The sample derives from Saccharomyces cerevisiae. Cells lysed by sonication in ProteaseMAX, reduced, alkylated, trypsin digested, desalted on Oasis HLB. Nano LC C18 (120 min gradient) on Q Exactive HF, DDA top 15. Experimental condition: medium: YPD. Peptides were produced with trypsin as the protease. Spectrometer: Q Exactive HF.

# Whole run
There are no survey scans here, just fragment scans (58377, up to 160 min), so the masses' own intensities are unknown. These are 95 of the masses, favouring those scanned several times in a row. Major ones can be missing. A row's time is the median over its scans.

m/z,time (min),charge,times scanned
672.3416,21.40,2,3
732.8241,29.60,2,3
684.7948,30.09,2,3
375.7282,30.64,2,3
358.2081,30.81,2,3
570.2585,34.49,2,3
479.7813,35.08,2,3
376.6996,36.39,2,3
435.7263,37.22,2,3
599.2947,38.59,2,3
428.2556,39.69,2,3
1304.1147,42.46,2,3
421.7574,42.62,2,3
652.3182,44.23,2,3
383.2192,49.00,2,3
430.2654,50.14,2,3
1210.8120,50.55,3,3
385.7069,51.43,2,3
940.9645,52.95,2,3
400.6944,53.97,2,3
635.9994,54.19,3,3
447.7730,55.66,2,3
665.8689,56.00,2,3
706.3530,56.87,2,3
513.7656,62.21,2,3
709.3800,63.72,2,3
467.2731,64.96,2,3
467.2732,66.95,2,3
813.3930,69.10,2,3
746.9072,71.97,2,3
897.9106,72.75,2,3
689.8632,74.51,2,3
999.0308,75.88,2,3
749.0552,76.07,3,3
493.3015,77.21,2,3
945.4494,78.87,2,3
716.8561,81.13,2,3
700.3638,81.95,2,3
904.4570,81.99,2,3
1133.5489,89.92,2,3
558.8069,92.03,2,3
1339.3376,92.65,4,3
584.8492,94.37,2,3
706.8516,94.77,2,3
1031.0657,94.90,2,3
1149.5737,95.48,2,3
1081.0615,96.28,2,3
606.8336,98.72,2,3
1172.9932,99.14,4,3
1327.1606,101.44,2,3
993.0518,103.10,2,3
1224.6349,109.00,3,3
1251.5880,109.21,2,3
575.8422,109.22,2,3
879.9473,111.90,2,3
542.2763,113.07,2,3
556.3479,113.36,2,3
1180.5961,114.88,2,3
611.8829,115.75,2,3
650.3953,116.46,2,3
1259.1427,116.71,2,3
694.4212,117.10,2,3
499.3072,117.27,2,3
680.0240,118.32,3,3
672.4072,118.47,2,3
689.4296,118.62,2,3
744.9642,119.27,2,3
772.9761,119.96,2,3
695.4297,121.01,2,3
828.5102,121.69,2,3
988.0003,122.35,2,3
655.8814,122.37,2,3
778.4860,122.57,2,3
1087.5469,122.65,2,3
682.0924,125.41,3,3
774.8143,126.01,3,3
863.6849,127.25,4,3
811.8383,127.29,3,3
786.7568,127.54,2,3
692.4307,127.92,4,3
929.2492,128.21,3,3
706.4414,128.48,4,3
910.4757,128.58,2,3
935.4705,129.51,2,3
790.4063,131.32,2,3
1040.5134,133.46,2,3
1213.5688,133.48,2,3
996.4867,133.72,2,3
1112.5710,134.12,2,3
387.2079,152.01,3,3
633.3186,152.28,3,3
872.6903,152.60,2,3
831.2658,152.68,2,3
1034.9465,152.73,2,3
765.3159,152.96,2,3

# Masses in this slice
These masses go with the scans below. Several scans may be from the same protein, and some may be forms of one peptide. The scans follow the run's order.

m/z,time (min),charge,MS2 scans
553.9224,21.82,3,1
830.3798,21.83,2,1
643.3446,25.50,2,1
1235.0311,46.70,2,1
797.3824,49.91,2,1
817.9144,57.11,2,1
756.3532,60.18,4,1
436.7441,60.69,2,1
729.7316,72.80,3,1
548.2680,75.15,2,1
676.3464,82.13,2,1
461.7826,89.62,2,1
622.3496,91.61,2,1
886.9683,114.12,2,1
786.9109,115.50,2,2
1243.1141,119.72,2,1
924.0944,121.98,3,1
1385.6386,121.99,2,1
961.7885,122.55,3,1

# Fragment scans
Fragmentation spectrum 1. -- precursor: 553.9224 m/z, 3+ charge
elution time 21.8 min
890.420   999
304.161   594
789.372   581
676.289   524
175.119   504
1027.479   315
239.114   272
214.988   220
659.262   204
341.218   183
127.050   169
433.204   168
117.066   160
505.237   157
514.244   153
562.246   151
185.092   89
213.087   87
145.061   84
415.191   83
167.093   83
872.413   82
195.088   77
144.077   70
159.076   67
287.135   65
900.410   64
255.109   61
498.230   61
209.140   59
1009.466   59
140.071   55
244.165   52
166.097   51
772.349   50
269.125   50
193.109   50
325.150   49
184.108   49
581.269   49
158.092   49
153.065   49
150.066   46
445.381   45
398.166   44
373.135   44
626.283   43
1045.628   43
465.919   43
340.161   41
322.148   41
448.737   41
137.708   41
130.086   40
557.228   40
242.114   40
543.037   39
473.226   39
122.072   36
Peptide call: GSQTGTTHTINEEER (confident)
What each peak is: {"175.12": "y(1)", "304.16": "y(2)", "433.20": "y(3)", "562.25": "y(4)", "676.29": "y(5)", "789.37": "y(6)", "890.42": "y(7)", "1027.48": "y(8)", "514.24": "y(8)^2", "145.06": "b(2)", "158.09": "y(1)-NH3", "287.14": "y(2)-NH3", "415.19": "y(3)-H2O", "659.26": "y(5)-NH3", "772.35": "y(6)-NH3", "872.41": "y(7)-H2O", "1009.47": "y(8)-H2O", "505.24": "y(8)-H2O^2", "127.05": "b(2)-H2O", "255.11": "b(3)-H2O", "117.07": "a(2)", "159.08": "TG internal", "239.11": "TH internal", "322.15": "TTH-H2O internal", "340.16": "TTH internal", "373.14": "NEE internal"}

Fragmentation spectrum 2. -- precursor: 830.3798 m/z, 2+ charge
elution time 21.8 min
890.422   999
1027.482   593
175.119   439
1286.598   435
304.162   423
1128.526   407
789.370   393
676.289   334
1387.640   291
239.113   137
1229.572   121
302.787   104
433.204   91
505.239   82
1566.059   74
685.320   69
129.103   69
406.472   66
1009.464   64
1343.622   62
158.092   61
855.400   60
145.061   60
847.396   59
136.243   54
Same neutral mass as scan 1, at another charge and at about the same time. The peaks in common include that scan's b(2), y(1), y(2), y(3), y(5), y(6), y(7) and y(8).
Peptide call: GSQTGTTHTINEEER (confident)
What each peak is: {"175.12": "y(1)", "304.16": "y(2)", "433.20": "y(3)", "676.29": "y(5)", "789.37": "y(6)", "890.42": "y(7)", "1027.48": "y(8)", "1128.53": "y(9)", "1229.57": "y(10)", "1286.60": "y(11)", "1387.64": "y(12)", "145.06": "b(2)", "158.09": "y(1)-NH3", "1009.46": "y(8)-H2O", "505.24": "y(8)-H2O^2", "685.32": "y(12)-H2O^2", "239.11": "TH internal"}

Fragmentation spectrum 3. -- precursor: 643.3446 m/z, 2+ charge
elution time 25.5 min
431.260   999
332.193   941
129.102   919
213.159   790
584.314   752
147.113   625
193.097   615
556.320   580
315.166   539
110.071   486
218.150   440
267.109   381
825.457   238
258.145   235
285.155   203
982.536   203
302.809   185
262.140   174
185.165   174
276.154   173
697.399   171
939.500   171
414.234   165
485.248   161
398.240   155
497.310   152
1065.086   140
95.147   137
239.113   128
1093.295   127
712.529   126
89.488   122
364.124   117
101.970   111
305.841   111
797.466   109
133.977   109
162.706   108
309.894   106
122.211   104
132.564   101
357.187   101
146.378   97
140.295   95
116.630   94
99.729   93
Peptide call: RAEQVLQNAEK (confident)
What each peak is: {"147.11": "y(1)", "276.15": "y(2)", "357.19": "b(3)", "485.25": "b(4)", "584.31": "b(5)", "697.40": "b(6)", "825.46": "b(7)", "939.50": "b(8)", "129.10": "y(1)-H2O", "258.15": "y(2)-H2O", "556.32": "a(5)", "797.47": "a(7)"}

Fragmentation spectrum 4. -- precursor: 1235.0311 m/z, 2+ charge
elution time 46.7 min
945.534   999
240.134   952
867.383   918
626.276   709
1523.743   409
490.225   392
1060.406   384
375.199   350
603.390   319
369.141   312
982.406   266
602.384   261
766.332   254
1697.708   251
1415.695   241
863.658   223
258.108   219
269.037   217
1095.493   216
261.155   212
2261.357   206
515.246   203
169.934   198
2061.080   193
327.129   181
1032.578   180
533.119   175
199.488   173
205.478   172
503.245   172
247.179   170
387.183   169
Peptide call: EQEKEQNEETELDTFEDNNK (confident)
What each peak is: {"261.16": "y(2)", "375.20": "y(3)", "490.23": "y(4)", "766.33": "y(6)", "867.38": "y(7)", "982.41": "y(8)", "1095.49": "y(9)", "1697.71": "y(14)", "258.11": "b(2)", "515.25": "b(4)", "369.14": "b(3)-H2O", "626.28": "b(5)-H2O"}

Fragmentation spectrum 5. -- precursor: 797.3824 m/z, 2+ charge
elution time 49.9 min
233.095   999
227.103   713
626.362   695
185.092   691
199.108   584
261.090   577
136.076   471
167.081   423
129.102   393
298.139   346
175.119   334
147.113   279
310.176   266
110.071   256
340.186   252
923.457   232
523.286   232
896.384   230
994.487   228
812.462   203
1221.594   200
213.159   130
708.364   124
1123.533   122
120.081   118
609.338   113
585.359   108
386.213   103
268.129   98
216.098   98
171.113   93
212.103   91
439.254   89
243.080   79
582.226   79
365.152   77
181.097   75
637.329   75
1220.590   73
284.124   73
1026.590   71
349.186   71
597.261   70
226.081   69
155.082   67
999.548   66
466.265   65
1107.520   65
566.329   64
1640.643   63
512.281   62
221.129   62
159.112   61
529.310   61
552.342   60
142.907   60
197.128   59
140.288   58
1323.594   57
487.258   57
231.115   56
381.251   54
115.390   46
Peptide call: EMIPEASQANGGVYK (confident)
What each peak is: {"147.11": "y(1)", "310.18": "y(2)", "466.27": "y(4)", "523.29": "y(5)", "637.33": "y(6)", "708.36": "y(7)", "923.46": "y(9)", "994.49": "y(10)", "1123.53": "y(11)", "1220.59": "y(12)", "261.09": "b(2)", "129.10": "y(1)-H2O", "243.08": "b(2)-H2O", "233.10": "a(2)", "298.14": "PEA internal", "340.19": "IPE internal", "136.08": "imm. Y"}

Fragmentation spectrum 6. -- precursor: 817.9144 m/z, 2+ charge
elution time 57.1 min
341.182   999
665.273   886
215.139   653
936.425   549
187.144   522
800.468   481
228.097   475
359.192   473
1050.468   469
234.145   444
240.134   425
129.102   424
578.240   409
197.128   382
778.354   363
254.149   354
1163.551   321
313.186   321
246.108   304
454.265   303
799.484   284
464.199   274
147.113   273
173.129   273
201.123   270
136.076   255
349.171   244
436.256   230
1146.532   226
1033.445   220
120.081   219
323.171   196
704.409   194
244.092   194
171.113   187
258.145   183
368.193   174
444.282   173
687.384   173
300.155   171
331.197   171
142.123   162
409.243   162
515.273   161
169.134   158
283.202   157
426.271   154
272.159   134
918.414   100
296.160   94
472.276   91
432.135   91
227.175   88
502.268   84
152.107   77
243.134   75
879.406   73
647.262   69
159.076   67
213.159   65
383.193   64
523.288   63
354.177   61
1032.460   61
Peptide call: LTGSIINGTLSNDDSK (confident)
What each peak is: {"147.11": "y(1)", "234.15": "y(2)", "349.17": "y(3)", "464.20": "y(4)", "578.24": "y(5)", "665.27": "y(6)", "778.35": "y(7)", "879.41": "y(8)", "936.43": "y(9)", "1050.47": "y(10)", "1163.55": "y(11)", "215.14": "b(2)", "272.16": "b(3)", "359.19": "b(4)", "472.28": "b(5)", "129.10": "y(1)-H2O", "647.26": "y(6)-H2O", "918.41": "y(9)-H2O", "1032.46": "y(10)-H2O", "1033.45": "y(10)-NH3", "1146.53": "y(11)-NH3", "197.13": "b(2)-H2O", "254.15": "b(3)-H2O", "341.18": "b(4)-H2O", "454.27": "b(5)-H2O", "187.14": "a(2)", "331.20": "a(4)", "444.28": "a(5)", "159.08": "TG internal", "173.13": "SI-CO internal", "201.12": "SI internal", "227.18": "II internal", "228.10": "TGS-H2O internal", "240.13": "GSI-H2O internal", "246.11": "TGS internal", "258.15": "GSI internal", "432.14": "SNDD internal"}

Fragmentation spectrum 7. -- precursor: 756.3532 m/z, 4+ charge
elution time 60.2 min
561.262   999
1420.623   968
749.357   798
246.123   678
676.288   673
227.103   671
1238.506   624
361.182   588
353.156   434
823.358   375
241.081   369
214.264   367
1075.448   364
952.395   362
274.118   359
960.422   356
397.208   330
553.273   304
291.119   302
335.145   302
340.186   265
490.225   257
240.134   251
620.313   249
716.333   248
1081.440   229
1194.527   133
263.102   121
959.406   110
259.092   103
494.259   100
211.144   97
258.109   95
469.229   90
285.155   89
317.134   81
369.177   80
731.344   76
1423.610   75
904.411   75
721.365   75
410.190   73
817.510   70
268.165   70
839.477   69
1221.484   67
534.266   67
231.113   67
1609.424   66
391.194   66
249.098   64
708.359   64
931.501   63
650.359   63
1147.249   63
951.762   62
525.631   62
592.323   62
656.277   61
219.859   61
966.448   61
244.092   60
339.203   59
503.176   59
Peptide call: NTHPGLEPIQEEEKPEIEEFDAEGER (fairly confident)
What each peak is: {"361.18": "y(3)", "490.23": "y(4)", "561.26": "y(5)", "676.29": "y(6)", "823.36": "y(7)", "952.40": "y(8)", "1081.44": "y(9)", "1194.53": "y(10)", "1420.62": "y(12)", "353.16": "b(3)", "620.31": "b(6)", "749.36": "b(7)", "335.15": "b(3)-H2O", "731.34": "b(7)-H2O", "592.32": "a(6)", "721.37": "a(7)", "211.14": "PI internal", "227.10": "EP internal", "241.08": "EE-H2O internal", "258.11": "QE internal", "259.09": "EE internal", "263.10": "FD internal", "268.17": "PGL internal", "339.20": "PIQ internal", "340.19": "LEP internal", "397.21": "PGLE internal", "469.23": "PEIE internal", "494.26": "PGLEP internal"}

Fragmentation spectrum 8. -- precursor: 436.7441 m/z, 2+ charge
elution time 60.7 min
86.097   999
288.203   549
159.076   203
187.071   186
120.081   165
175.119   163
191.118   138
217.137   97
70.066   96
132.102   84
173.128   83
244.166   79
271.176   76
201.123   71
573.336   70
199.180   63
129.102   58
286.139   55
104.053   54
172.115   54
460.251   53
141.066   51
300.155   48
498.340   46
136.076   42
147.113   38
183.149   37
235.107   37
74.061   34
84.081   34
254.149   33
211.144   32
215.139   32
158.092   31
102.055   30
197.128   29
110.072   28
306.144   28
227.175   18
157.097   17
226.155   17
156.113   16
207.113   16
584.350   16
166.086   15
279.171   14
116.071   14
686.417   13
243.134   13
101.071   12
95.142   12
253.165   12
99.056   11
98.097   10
Peptide call: DALLGDIR (confident)
What each peak is: {"175.12": "y(1)", "288.20": "y(2)", "460.25": "y(4)", "573.34": "y(5)", "686.42": "y(6)", "187.07": "b(2)", "300.16": "b(3)", "158.09": "y(1)-NH3", "271.18": "y(2)-NH3", "159.08": "a(2)", "199.18": "LL-CO internal", "227.18": "LL internal", "286.14": "LGD internal", "86.10": "imm. L/I"}

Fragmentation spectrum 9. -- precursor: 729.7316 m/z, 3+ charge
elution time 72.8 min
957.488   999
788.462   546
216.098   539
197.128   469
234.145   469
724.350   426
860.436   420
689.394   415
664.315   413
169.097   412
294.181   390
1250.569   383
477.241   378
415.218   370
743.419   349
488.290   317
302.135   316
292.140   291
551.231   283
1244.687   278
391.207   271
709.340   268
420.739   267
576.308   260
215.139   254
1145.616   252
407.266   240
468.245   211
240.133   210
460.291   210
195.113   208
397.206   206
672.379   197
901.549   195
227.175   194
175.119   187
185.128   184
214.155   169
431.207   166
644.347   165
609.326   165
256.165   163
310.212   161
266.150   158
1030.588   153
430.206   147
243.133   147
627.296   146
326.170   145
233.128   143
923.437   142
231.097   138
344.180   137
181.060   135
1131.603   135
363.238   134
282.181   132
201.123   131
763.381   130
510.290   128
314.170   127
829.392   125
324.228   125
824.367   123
Peptide call: APALPGHVPPPPVPPVLSDDSK (confident)
What each peak is: {"234.15": "y(2)", "551.23": "y(5)", "664.32": "y(6)", "763.38": "y(7)", "860.44": "y(8)", "957.49": "y(9)", "169.10": "b(2)", "240.13": "b(3)", "644.35": "b(7)", "743.42": "b(8)", "420.74": "b(9)^2", "282.18": "PAL internal", "292.14": "PGH internal", "294.18": "VPP internal", "310.21": "PVL internal", "391.21": "PGHV internal", "407.27": "PPVL internal", "415.22": "VLSD internal", "488.29": "PPPPV internal", "609.33": "PPVLSD internal", "627.30": "PVLSDD internal"}

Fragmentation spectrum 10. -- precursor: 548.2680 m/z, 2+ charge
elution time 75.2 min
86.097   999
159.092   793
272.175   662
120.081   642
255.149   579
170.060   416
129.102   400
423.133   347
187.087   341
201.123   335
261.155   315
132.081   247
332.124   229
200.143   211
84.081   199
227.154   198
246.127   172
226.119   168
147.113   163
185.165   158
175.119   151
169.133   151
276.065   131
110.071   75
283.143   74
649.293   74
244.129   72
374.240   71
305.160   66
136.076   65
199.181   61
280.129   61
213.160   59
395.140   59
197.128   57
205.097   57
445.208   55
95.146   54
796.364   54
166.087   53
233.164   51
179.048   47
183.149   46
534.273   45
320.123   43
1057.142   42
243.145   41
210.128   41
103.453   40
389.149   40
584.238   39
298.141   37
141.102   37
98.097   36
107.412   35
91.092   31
Peptide call: WIFDC(+57.02)INK (confident)
What each peak is: {"147.11": "y(1)", "261.16": "y(2)", "374.24": "y(3)", "534.27": "y(4)", "649.29": "y(5)", "796.36": "y(6)", "129.10": "y(1)-H2O", "243.15": "y(2)-H2O", "244.13": "y(2)-NH3", "272.18": "a(2)", "389.15": "DC(+57.02)I internal", "423.13": "FDC(+57.02) internal", "84.08": "imm. K-NH3", "86.10": "imm. L/I", "120.08": "imm. F", "159.09": "imm. W"}

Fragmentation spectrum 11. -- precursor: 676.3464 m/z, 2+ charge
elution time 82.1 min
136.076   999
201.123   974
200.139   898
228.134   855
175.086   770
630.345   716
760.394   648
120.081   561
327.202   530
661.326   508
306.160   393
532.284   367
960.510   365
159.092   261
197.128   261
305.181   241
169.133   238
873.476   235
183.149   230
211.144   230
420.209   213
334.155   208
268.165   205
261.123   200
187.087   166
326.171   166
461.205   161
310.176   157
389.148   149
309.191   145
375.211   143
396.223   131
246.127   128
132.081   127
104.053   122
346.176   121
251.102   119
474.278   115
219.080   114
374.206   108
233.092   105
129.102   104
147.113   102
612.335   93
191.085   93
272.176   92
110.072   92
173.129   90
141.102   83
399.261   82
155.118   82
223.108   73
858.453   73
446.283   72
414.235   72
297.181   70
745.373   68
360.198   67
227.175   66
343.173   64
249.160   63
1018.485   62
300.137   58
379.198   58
Peptide call: DLYSLVEATNAR (confident)
What each peak is: {"360.20": "y(3)", "532.28": "y(5)", "661.33": "y(6)", "760.39": "y(7)", "873.48": "y(8)", "960.51": "y(9)", "343.17": "y(3)-NH3", "461.21": "b(4)-H2O", "201.12": "a(2)", "136.08": "imm. Y"}

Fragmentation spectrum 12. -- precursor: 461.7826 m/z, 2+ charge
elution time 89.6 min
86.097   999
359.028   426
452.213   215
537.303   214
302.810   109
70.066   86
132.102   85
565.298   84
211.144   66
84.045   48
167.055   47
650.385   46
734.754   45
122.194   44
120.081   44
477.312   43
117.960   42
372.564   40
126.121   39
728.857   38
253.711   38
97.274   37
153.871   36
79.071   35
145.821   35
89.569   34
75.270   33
Peptide call: LPPEQILL (tentative)
What each peak is: {"132.10": "y(1)", "211.14": "b(2)", "565.30": "b(5)", "537.30": "a(5)", "452.21": "PPEQ internal", "70.07": "imm. P", "84.05": "imm. E-H2O", "86.10": "imm. L/I"}

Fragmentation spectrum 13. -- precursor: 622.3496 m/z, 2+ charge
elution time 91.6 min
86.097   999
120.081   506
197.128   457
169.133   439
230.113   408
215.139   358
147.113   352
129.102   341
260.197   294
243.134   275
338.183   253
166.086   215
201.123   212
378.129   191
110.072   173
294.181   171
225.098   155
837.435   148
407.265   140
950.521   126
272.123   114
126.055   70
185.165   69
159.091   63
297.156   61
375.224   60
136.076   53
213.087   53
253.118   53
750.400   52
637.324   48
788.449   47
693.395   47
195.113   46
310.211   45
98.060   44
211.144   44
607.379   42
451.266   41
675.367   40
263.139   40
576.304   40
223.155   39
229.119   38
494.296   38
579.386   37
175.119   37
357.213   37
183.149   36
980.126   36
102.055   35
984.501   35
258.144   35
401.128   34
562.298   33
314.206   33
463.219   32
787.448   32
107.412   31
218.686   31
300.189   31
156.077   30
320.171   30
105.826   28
Peptide call: PPVISLFDDLK (confident)
What each peak is: {"147.11": "y(1)", "260.20": "y(2)", "375.22": "y(3)", "637.32": "y(5)", "750.40": "y(6)", "837.44": "y(7)", "950.52": "y(8)", "195.11": "b(2)", "294.18": "b(3)", "407.27": "b(4)", "494.30": "b(5)", "607.38": "b(6)", "984.50": "b(9)", "129.10": "y(1)-H2O", "357.21": "y(3)-H2O", "579.39": "a(6)", "310.21": "PVI internal", "314.21": "ISL internal", "378.13": "FDD internal", "463.22": "SLFD internal", "86.10": "imm. L/I", "120.08": "imm. F"}

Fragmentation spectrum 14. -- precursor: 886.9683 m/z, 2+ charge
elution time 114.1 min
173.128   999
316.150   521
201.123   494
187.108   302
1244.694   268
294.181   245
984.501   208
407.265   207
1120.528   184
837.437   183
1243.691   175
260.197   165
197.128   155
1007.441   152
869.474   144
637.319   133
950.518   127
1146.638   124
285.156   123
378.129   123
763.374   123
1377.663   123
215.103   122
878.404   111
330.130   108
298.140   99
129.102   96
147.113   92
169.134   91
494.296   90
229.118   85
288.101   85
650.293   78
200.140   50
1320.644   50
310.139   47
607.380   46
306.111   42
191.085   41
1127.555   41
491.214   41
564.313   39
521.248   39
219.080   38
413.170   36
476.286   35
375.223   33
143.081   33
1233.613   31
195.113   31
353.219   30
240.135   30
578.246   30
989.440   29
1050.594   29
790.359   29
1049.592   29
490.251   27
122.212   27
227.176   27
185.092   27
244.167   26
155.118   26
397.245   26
Relative to scan 13, the neutral mass is about 529.24 Da heavier. The peaks in common include scan 13's y(1), y(2), y(3), y(5), y(7) and y(8).
Peptide call: SLDVDPPVISLFDDLK (confident)
What each peak is: {"147.11": "y(1)", "260.20": "y(2)", "375.22": "y(3)", "490.25": "y(4)", "637.32": "y(5)", "837.44": "y(7)", "950.52": "y(8)", "1049.59": "y(9)", "1146.64": "y(10)", "1243.69": "y(11)", "201.12": "b(2)", "316.15": "b(3)", "129.10": "y(1)-H2O", "298.14": "b(3)-H2O", "173.13": "a(2)", "169.13": "PV-CO internal", "187.11": "DV-CO internal", "195.11": "PP internal", "197.13": "PV internal", "215.10": "DV internal", "229.12": "LD internal", "294.18": "PPV internal", "310.14": "DPP internal", "330.13": "DVD internal", "378.13": "FDD internal", "397.25": "PVIS internal", "407.27": "PPVI internal", "491.21": "LFDD internal", "494.30": "PPVIS internal", "607.38": "PPVISL internal", "1050.59": "y(9)+i", "1244.69": "y(11)+i"}

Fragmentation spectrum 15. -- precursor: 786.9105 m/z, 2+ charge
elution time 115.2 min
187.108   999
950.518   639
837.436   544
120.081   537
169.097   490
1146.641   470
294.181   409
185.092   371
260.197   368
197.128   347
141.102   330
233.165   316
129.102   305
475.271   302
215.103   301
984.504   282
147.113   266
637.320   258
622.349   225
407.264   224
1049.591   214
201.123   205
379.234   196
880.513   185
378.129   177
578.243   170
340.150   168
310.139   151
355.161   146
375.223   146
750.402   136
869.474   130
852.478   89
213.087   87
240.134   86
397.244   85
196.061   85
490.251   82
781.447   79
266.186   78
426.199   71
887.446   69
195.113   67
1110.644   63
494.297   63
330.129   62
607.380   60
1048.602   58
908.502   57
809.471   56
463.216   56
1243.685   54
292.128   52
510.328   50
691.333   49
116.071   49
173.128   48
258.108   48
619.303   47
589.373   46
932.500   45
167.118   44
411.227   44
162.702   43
Compared with scan 14, the neutral mass is about 200.12 Da lighter. Shared peaks include that scan's y(3), y(4), y(5), y(7), y(8), y(9), y(10) and y(11).
Peptide call: DVDPPVISLFDDLK (confident)
What each peak is: {"147.11": "y(1)", "260.20": "y(2)", "375.22": "y(3)", "490.25": "y(4)", "637.32": "y(5)", "750.40": "y(6)", "837.44": "y(7)", "950.52": "y(8)", "1049.59": "y(9)", "1146.64": "y(10)", "1243.69": "y(11)", "622.35": "y(11)^2", "215.10": "b(2)", "330.13": "b(3)", "129.10": "y(1)-H2O", "619.30": "y(5)-H2O", "932.50": "y(8)-H2O", "187.11": "a(2)", "167.12": "PP-CO internal", "173.13": "IS-CO internal", "185.09": "DP-CO internal", "195.11": "PP internal", "197.13": "PV internal", "201.12": "IS internal", "213.09": "DP internal", "294.18": "PPV internal", "310.14": "DPP internal", "378.13": "FDD internal", "397.24": "PVIS internal", "407.26": "PPVI internal", "463.22": "SLFD internal", "494.30": "PPVIS internal", "510.33": "PVISL internal", "607.38": "PPVISL internal", "120.08": "imm. F"}

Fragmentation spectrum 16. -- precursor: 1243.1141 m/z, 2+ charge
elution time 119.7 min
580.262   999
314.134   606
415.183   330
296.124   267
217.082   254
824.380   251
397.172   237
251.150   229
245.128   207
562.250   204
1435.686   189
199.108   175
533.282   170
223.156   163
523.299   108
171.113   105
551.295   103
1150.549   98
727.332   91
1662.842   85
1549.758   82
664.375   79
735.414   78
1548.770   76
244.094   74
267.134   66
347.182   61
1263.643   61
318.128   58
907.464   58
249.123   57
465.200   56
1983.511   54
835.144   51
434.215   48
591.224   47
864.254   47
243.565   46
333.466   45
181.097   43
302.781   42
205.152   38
Peptide call: HINSVLAGDQDIGDLLPFPTDTF (confident)
What each peak is: {"267.13": "y(2)", "580.26": "y(5)", "727.33": "y(6)", "824.38": "y(7)", "251.15": "b(2)", "551.30": "b(5)", "664.38": "b(6)", "735.41": "b(7)", "907.46": "b(9)", "1150.55": "b(11)", "1263.64": "b(12)", "1435.69": "b(14)", "1548.77": "b(15)", "249.12": "y(2)-H2O", "465.20": "y(4)-H2O", "562.25": "y(5)-H2O", "347.18": "b(3)-H2O", "434.22": "b(4)-H2O", "533.28": "b(5)-H2O", "223.16": "a(2)", "523.30": "a(5)", "171.11": "IG internal", "181.10": "PT-H2O internal", "199.11": "PT internal", "217.08": "TD internal", "244.09": "DQ internal", "245.13": "PF internal", "296.12": "PTD-H2O internal", "314.13": "PTD internal", "318.13": "TDT internal", "415.18": "PTDT internal"}

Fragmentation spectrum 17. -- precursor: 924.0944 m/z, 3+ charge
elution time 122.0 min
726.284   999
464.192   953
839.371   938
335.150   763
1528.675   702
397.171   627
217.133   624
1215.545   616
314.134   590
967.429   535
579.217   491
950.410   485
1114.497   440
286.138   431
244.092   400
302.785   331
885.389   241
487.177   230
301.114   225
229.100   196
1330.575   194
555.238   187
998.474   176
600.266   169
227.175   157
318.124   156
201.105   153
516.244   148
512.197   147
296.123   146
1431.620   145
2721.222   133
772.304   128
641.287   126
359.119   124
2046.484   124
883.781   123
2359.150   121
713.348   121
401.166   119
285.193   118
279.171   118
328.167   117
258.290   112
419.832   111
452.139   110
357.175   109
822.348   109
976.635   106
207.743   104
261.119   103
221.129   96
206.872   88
Peptide call: AGDQDIGDLLPFPTDTFQLFDEC(+57.02)R (confident)
What each peak is: {"335.15": "y(2)", "464.19": "y(3)", "579.22": "y(4)", "726.28": "y(5)", "839.37": "y(6)", "967.43": "y(7)", "1114.50": "y(8)", "1215.55": "y(9)", "1330.58": "y(10)", "1431.62": "y(11)", "1528.68": "y(12)", "244.09": "b(3)", "487.18": "b(5)", "600.27": "b(6)", "772.30": "b(8)", "885.39": "b(9)", "998.47": "b(10)", "318.12": "y(2)-NH3", "822.35": "y(6)-NH3", "950.41": "y(7)-NH3", "227.18": "LL internal", "286.14": "DIG internal", "296.12": "PTD-H2O internal", "301.11": "GDQ internal", "314.13": "PTD internal", "357.18": "QDI internal", "359.12": "DQD internal", "401.17": "DIGD internal"}

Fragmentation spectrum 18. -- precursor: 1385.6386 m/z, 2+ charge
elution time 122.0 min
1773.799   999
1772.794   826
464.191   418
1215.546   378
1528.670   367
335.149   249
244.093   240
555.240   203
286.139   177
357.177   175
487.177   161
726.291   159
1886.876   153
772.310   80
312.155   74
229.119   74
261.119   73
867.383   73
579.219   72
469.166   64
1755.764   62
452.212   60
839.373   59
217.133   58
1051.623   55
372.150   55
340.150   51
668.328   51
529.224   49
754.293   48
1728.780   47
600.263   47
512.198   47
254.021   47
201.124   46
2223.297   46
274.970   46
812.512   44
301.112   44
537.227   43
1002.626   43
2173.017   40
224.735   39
The same neutral mass as scan 17, in a different charge state and at about the same time. Shared peaks include that scan's b(8), y(2), y(3), y(4), y(5), y(6), y(9) and y(12).
Peptide call: AGDQDIGDLLPFPTDTFQLFDEC(+57.02)R (confident)
What each peak is: {"335.15": "y(2)", "464.19": "y(3)", "579.22": "y(4)", "726.29": "y(5)", "839.37": "y(6)", "1215.55": "y(9)", "1528.67": "y(12)", "1772.79": "y(14)", "244.09": "b(3)", "372.15": "b(4)", "487.18": "b(5)", "600.26": "b(6)", "772.31": "b(8)", "1755.76": "y(14)-NH3", "469.17": "b(5)-H2O", "754.29": "b(8)-H2O", "867.38": "b(9)-H2O", "201.12": "DI-CO internal", "229.12": "DI internal", "286.14": "DIG internal", "301.11": "GDQ internal", "357.18": "QDI internal", "1773.80": "y(14)+i"}

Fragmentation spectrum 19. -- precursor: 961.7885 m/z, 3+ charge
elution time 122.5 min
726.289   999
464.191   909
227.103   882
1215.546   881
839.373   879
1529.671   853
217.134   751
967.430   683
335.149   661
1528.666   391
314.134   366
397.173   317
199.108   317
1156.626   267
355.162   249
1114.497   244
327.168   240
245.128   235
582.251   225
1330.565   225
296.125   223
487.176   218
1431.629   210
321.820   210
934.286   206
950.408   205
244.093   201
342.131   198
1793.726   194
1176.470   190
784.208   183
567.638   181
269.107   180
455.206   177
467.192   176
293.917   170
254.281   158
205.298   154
Compared with scan 18, the neutral mass is about 113.08 Da heavier. The peaks in common include that scan's y(2), y(3), y(5), y(6), y(9) and y(12).
Peptide call: LAGDQDIGDLLPFPTDTFQLFDEC(+57.02)R (fairly confident)
What each peak is: {"335.15": "y(2)", "464.19": "y(3)", "726.29": "y(5)", "839.37": "y(6)", "967.43": "y(7)", "1114.50": "y(8)", "1215.55": "y(9)", "1330.57": "y(10)", "1431.63": "y(11)", "1528.67": "y(12)", "950.41": "y(7)-NH3", "582.25": "b(6)-H2O", "199.11": "PT internal", "217.13": "PF-CO internal", "244.09": "DQ internal", "245.13": "PF internal", "296.13": "PTD-H2O internal", "314.13": "PTD internal"}

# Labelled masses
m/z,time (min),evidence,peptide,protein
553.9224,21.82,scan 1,GSQTGTTHTINEEER,SAC6
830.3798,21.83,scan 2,GSQTGTTHTINEEER,SAC6
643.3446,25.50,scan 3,RAEQVLQNAEK,SAC6
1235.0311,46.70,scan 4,EQEKEQNEETELDTFEDNNK,NOP7
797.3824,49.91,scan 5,EMIPEASQANGGVYK,DLD2
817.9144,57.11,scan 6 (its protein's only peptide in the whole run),LTGSIINGTLSNDDSK,MFT1 (rests on one peptide)
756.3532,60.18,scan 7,NTHPGLEPIQEEEKPEIEEFDAEGER,SAC6
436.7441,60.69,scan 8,DALLGDIR,VRP1
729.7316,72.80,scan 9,APALPGHVPPPPVPPVLSDDSK,VRP1
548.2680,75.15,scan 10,WIFDC(+57.02)INK,NOP7
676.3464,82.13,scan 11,DLYSLVEATNAR,DLD2
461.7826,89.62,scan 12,LPPEQILL (only a guess),"SAC6, if the peptide is right"
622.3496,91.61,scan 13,PPVISLFDDLK,SAC6
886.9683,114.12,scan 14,SLDVDPPVISLFDDLK,SAC6
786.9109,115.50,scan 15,DVDPPVISLFDDLK,SAC6
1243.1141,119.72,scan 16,HINSVLAGDQDIGDLLPFPTDTF,SAC6
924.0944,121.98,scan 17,AGDQDIGDLLPFPTDTFQLFDEC(+57.02)R,SAC6
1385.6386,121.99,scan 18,AGDQDIGDLLPFPTDTFQLFDEC(+57.02)R,SAC6
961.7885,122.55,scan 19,LAGDQDIGDLLPFPTDTFQLFDEC(+57.02)R,SAC6

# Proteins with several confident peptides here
- Scans 1, 2, 3, 7, 13, 14, 15, 16, 17, 18 and 19: 9 peptides of Fimbrin (SAC6, P32599). These scans cover residues 128-142, 148-177, 348-358, 387-412 and 423-438 of its 642 residues. Scan 12 may belong here too.
- Scans 4 and 10: 2 peptides of Pescadillo homolog (NOP7, P53261). These scans cover residues 321-340 and 431-438 of its 605 residues.
- Scans 5 and 11: 2 peptides of D-2-hydroxyglutarate--pyruvate transhydrogenase DLD2 (DLD2, P46681). These scans cover residues 391-405 and 414-425 of its 530 residues.
- Scans 8 and 9: 2 peptides of Verprolin (VRP1, P37370). These scans cover residues 32-39 and 607-628 of its 817 residues.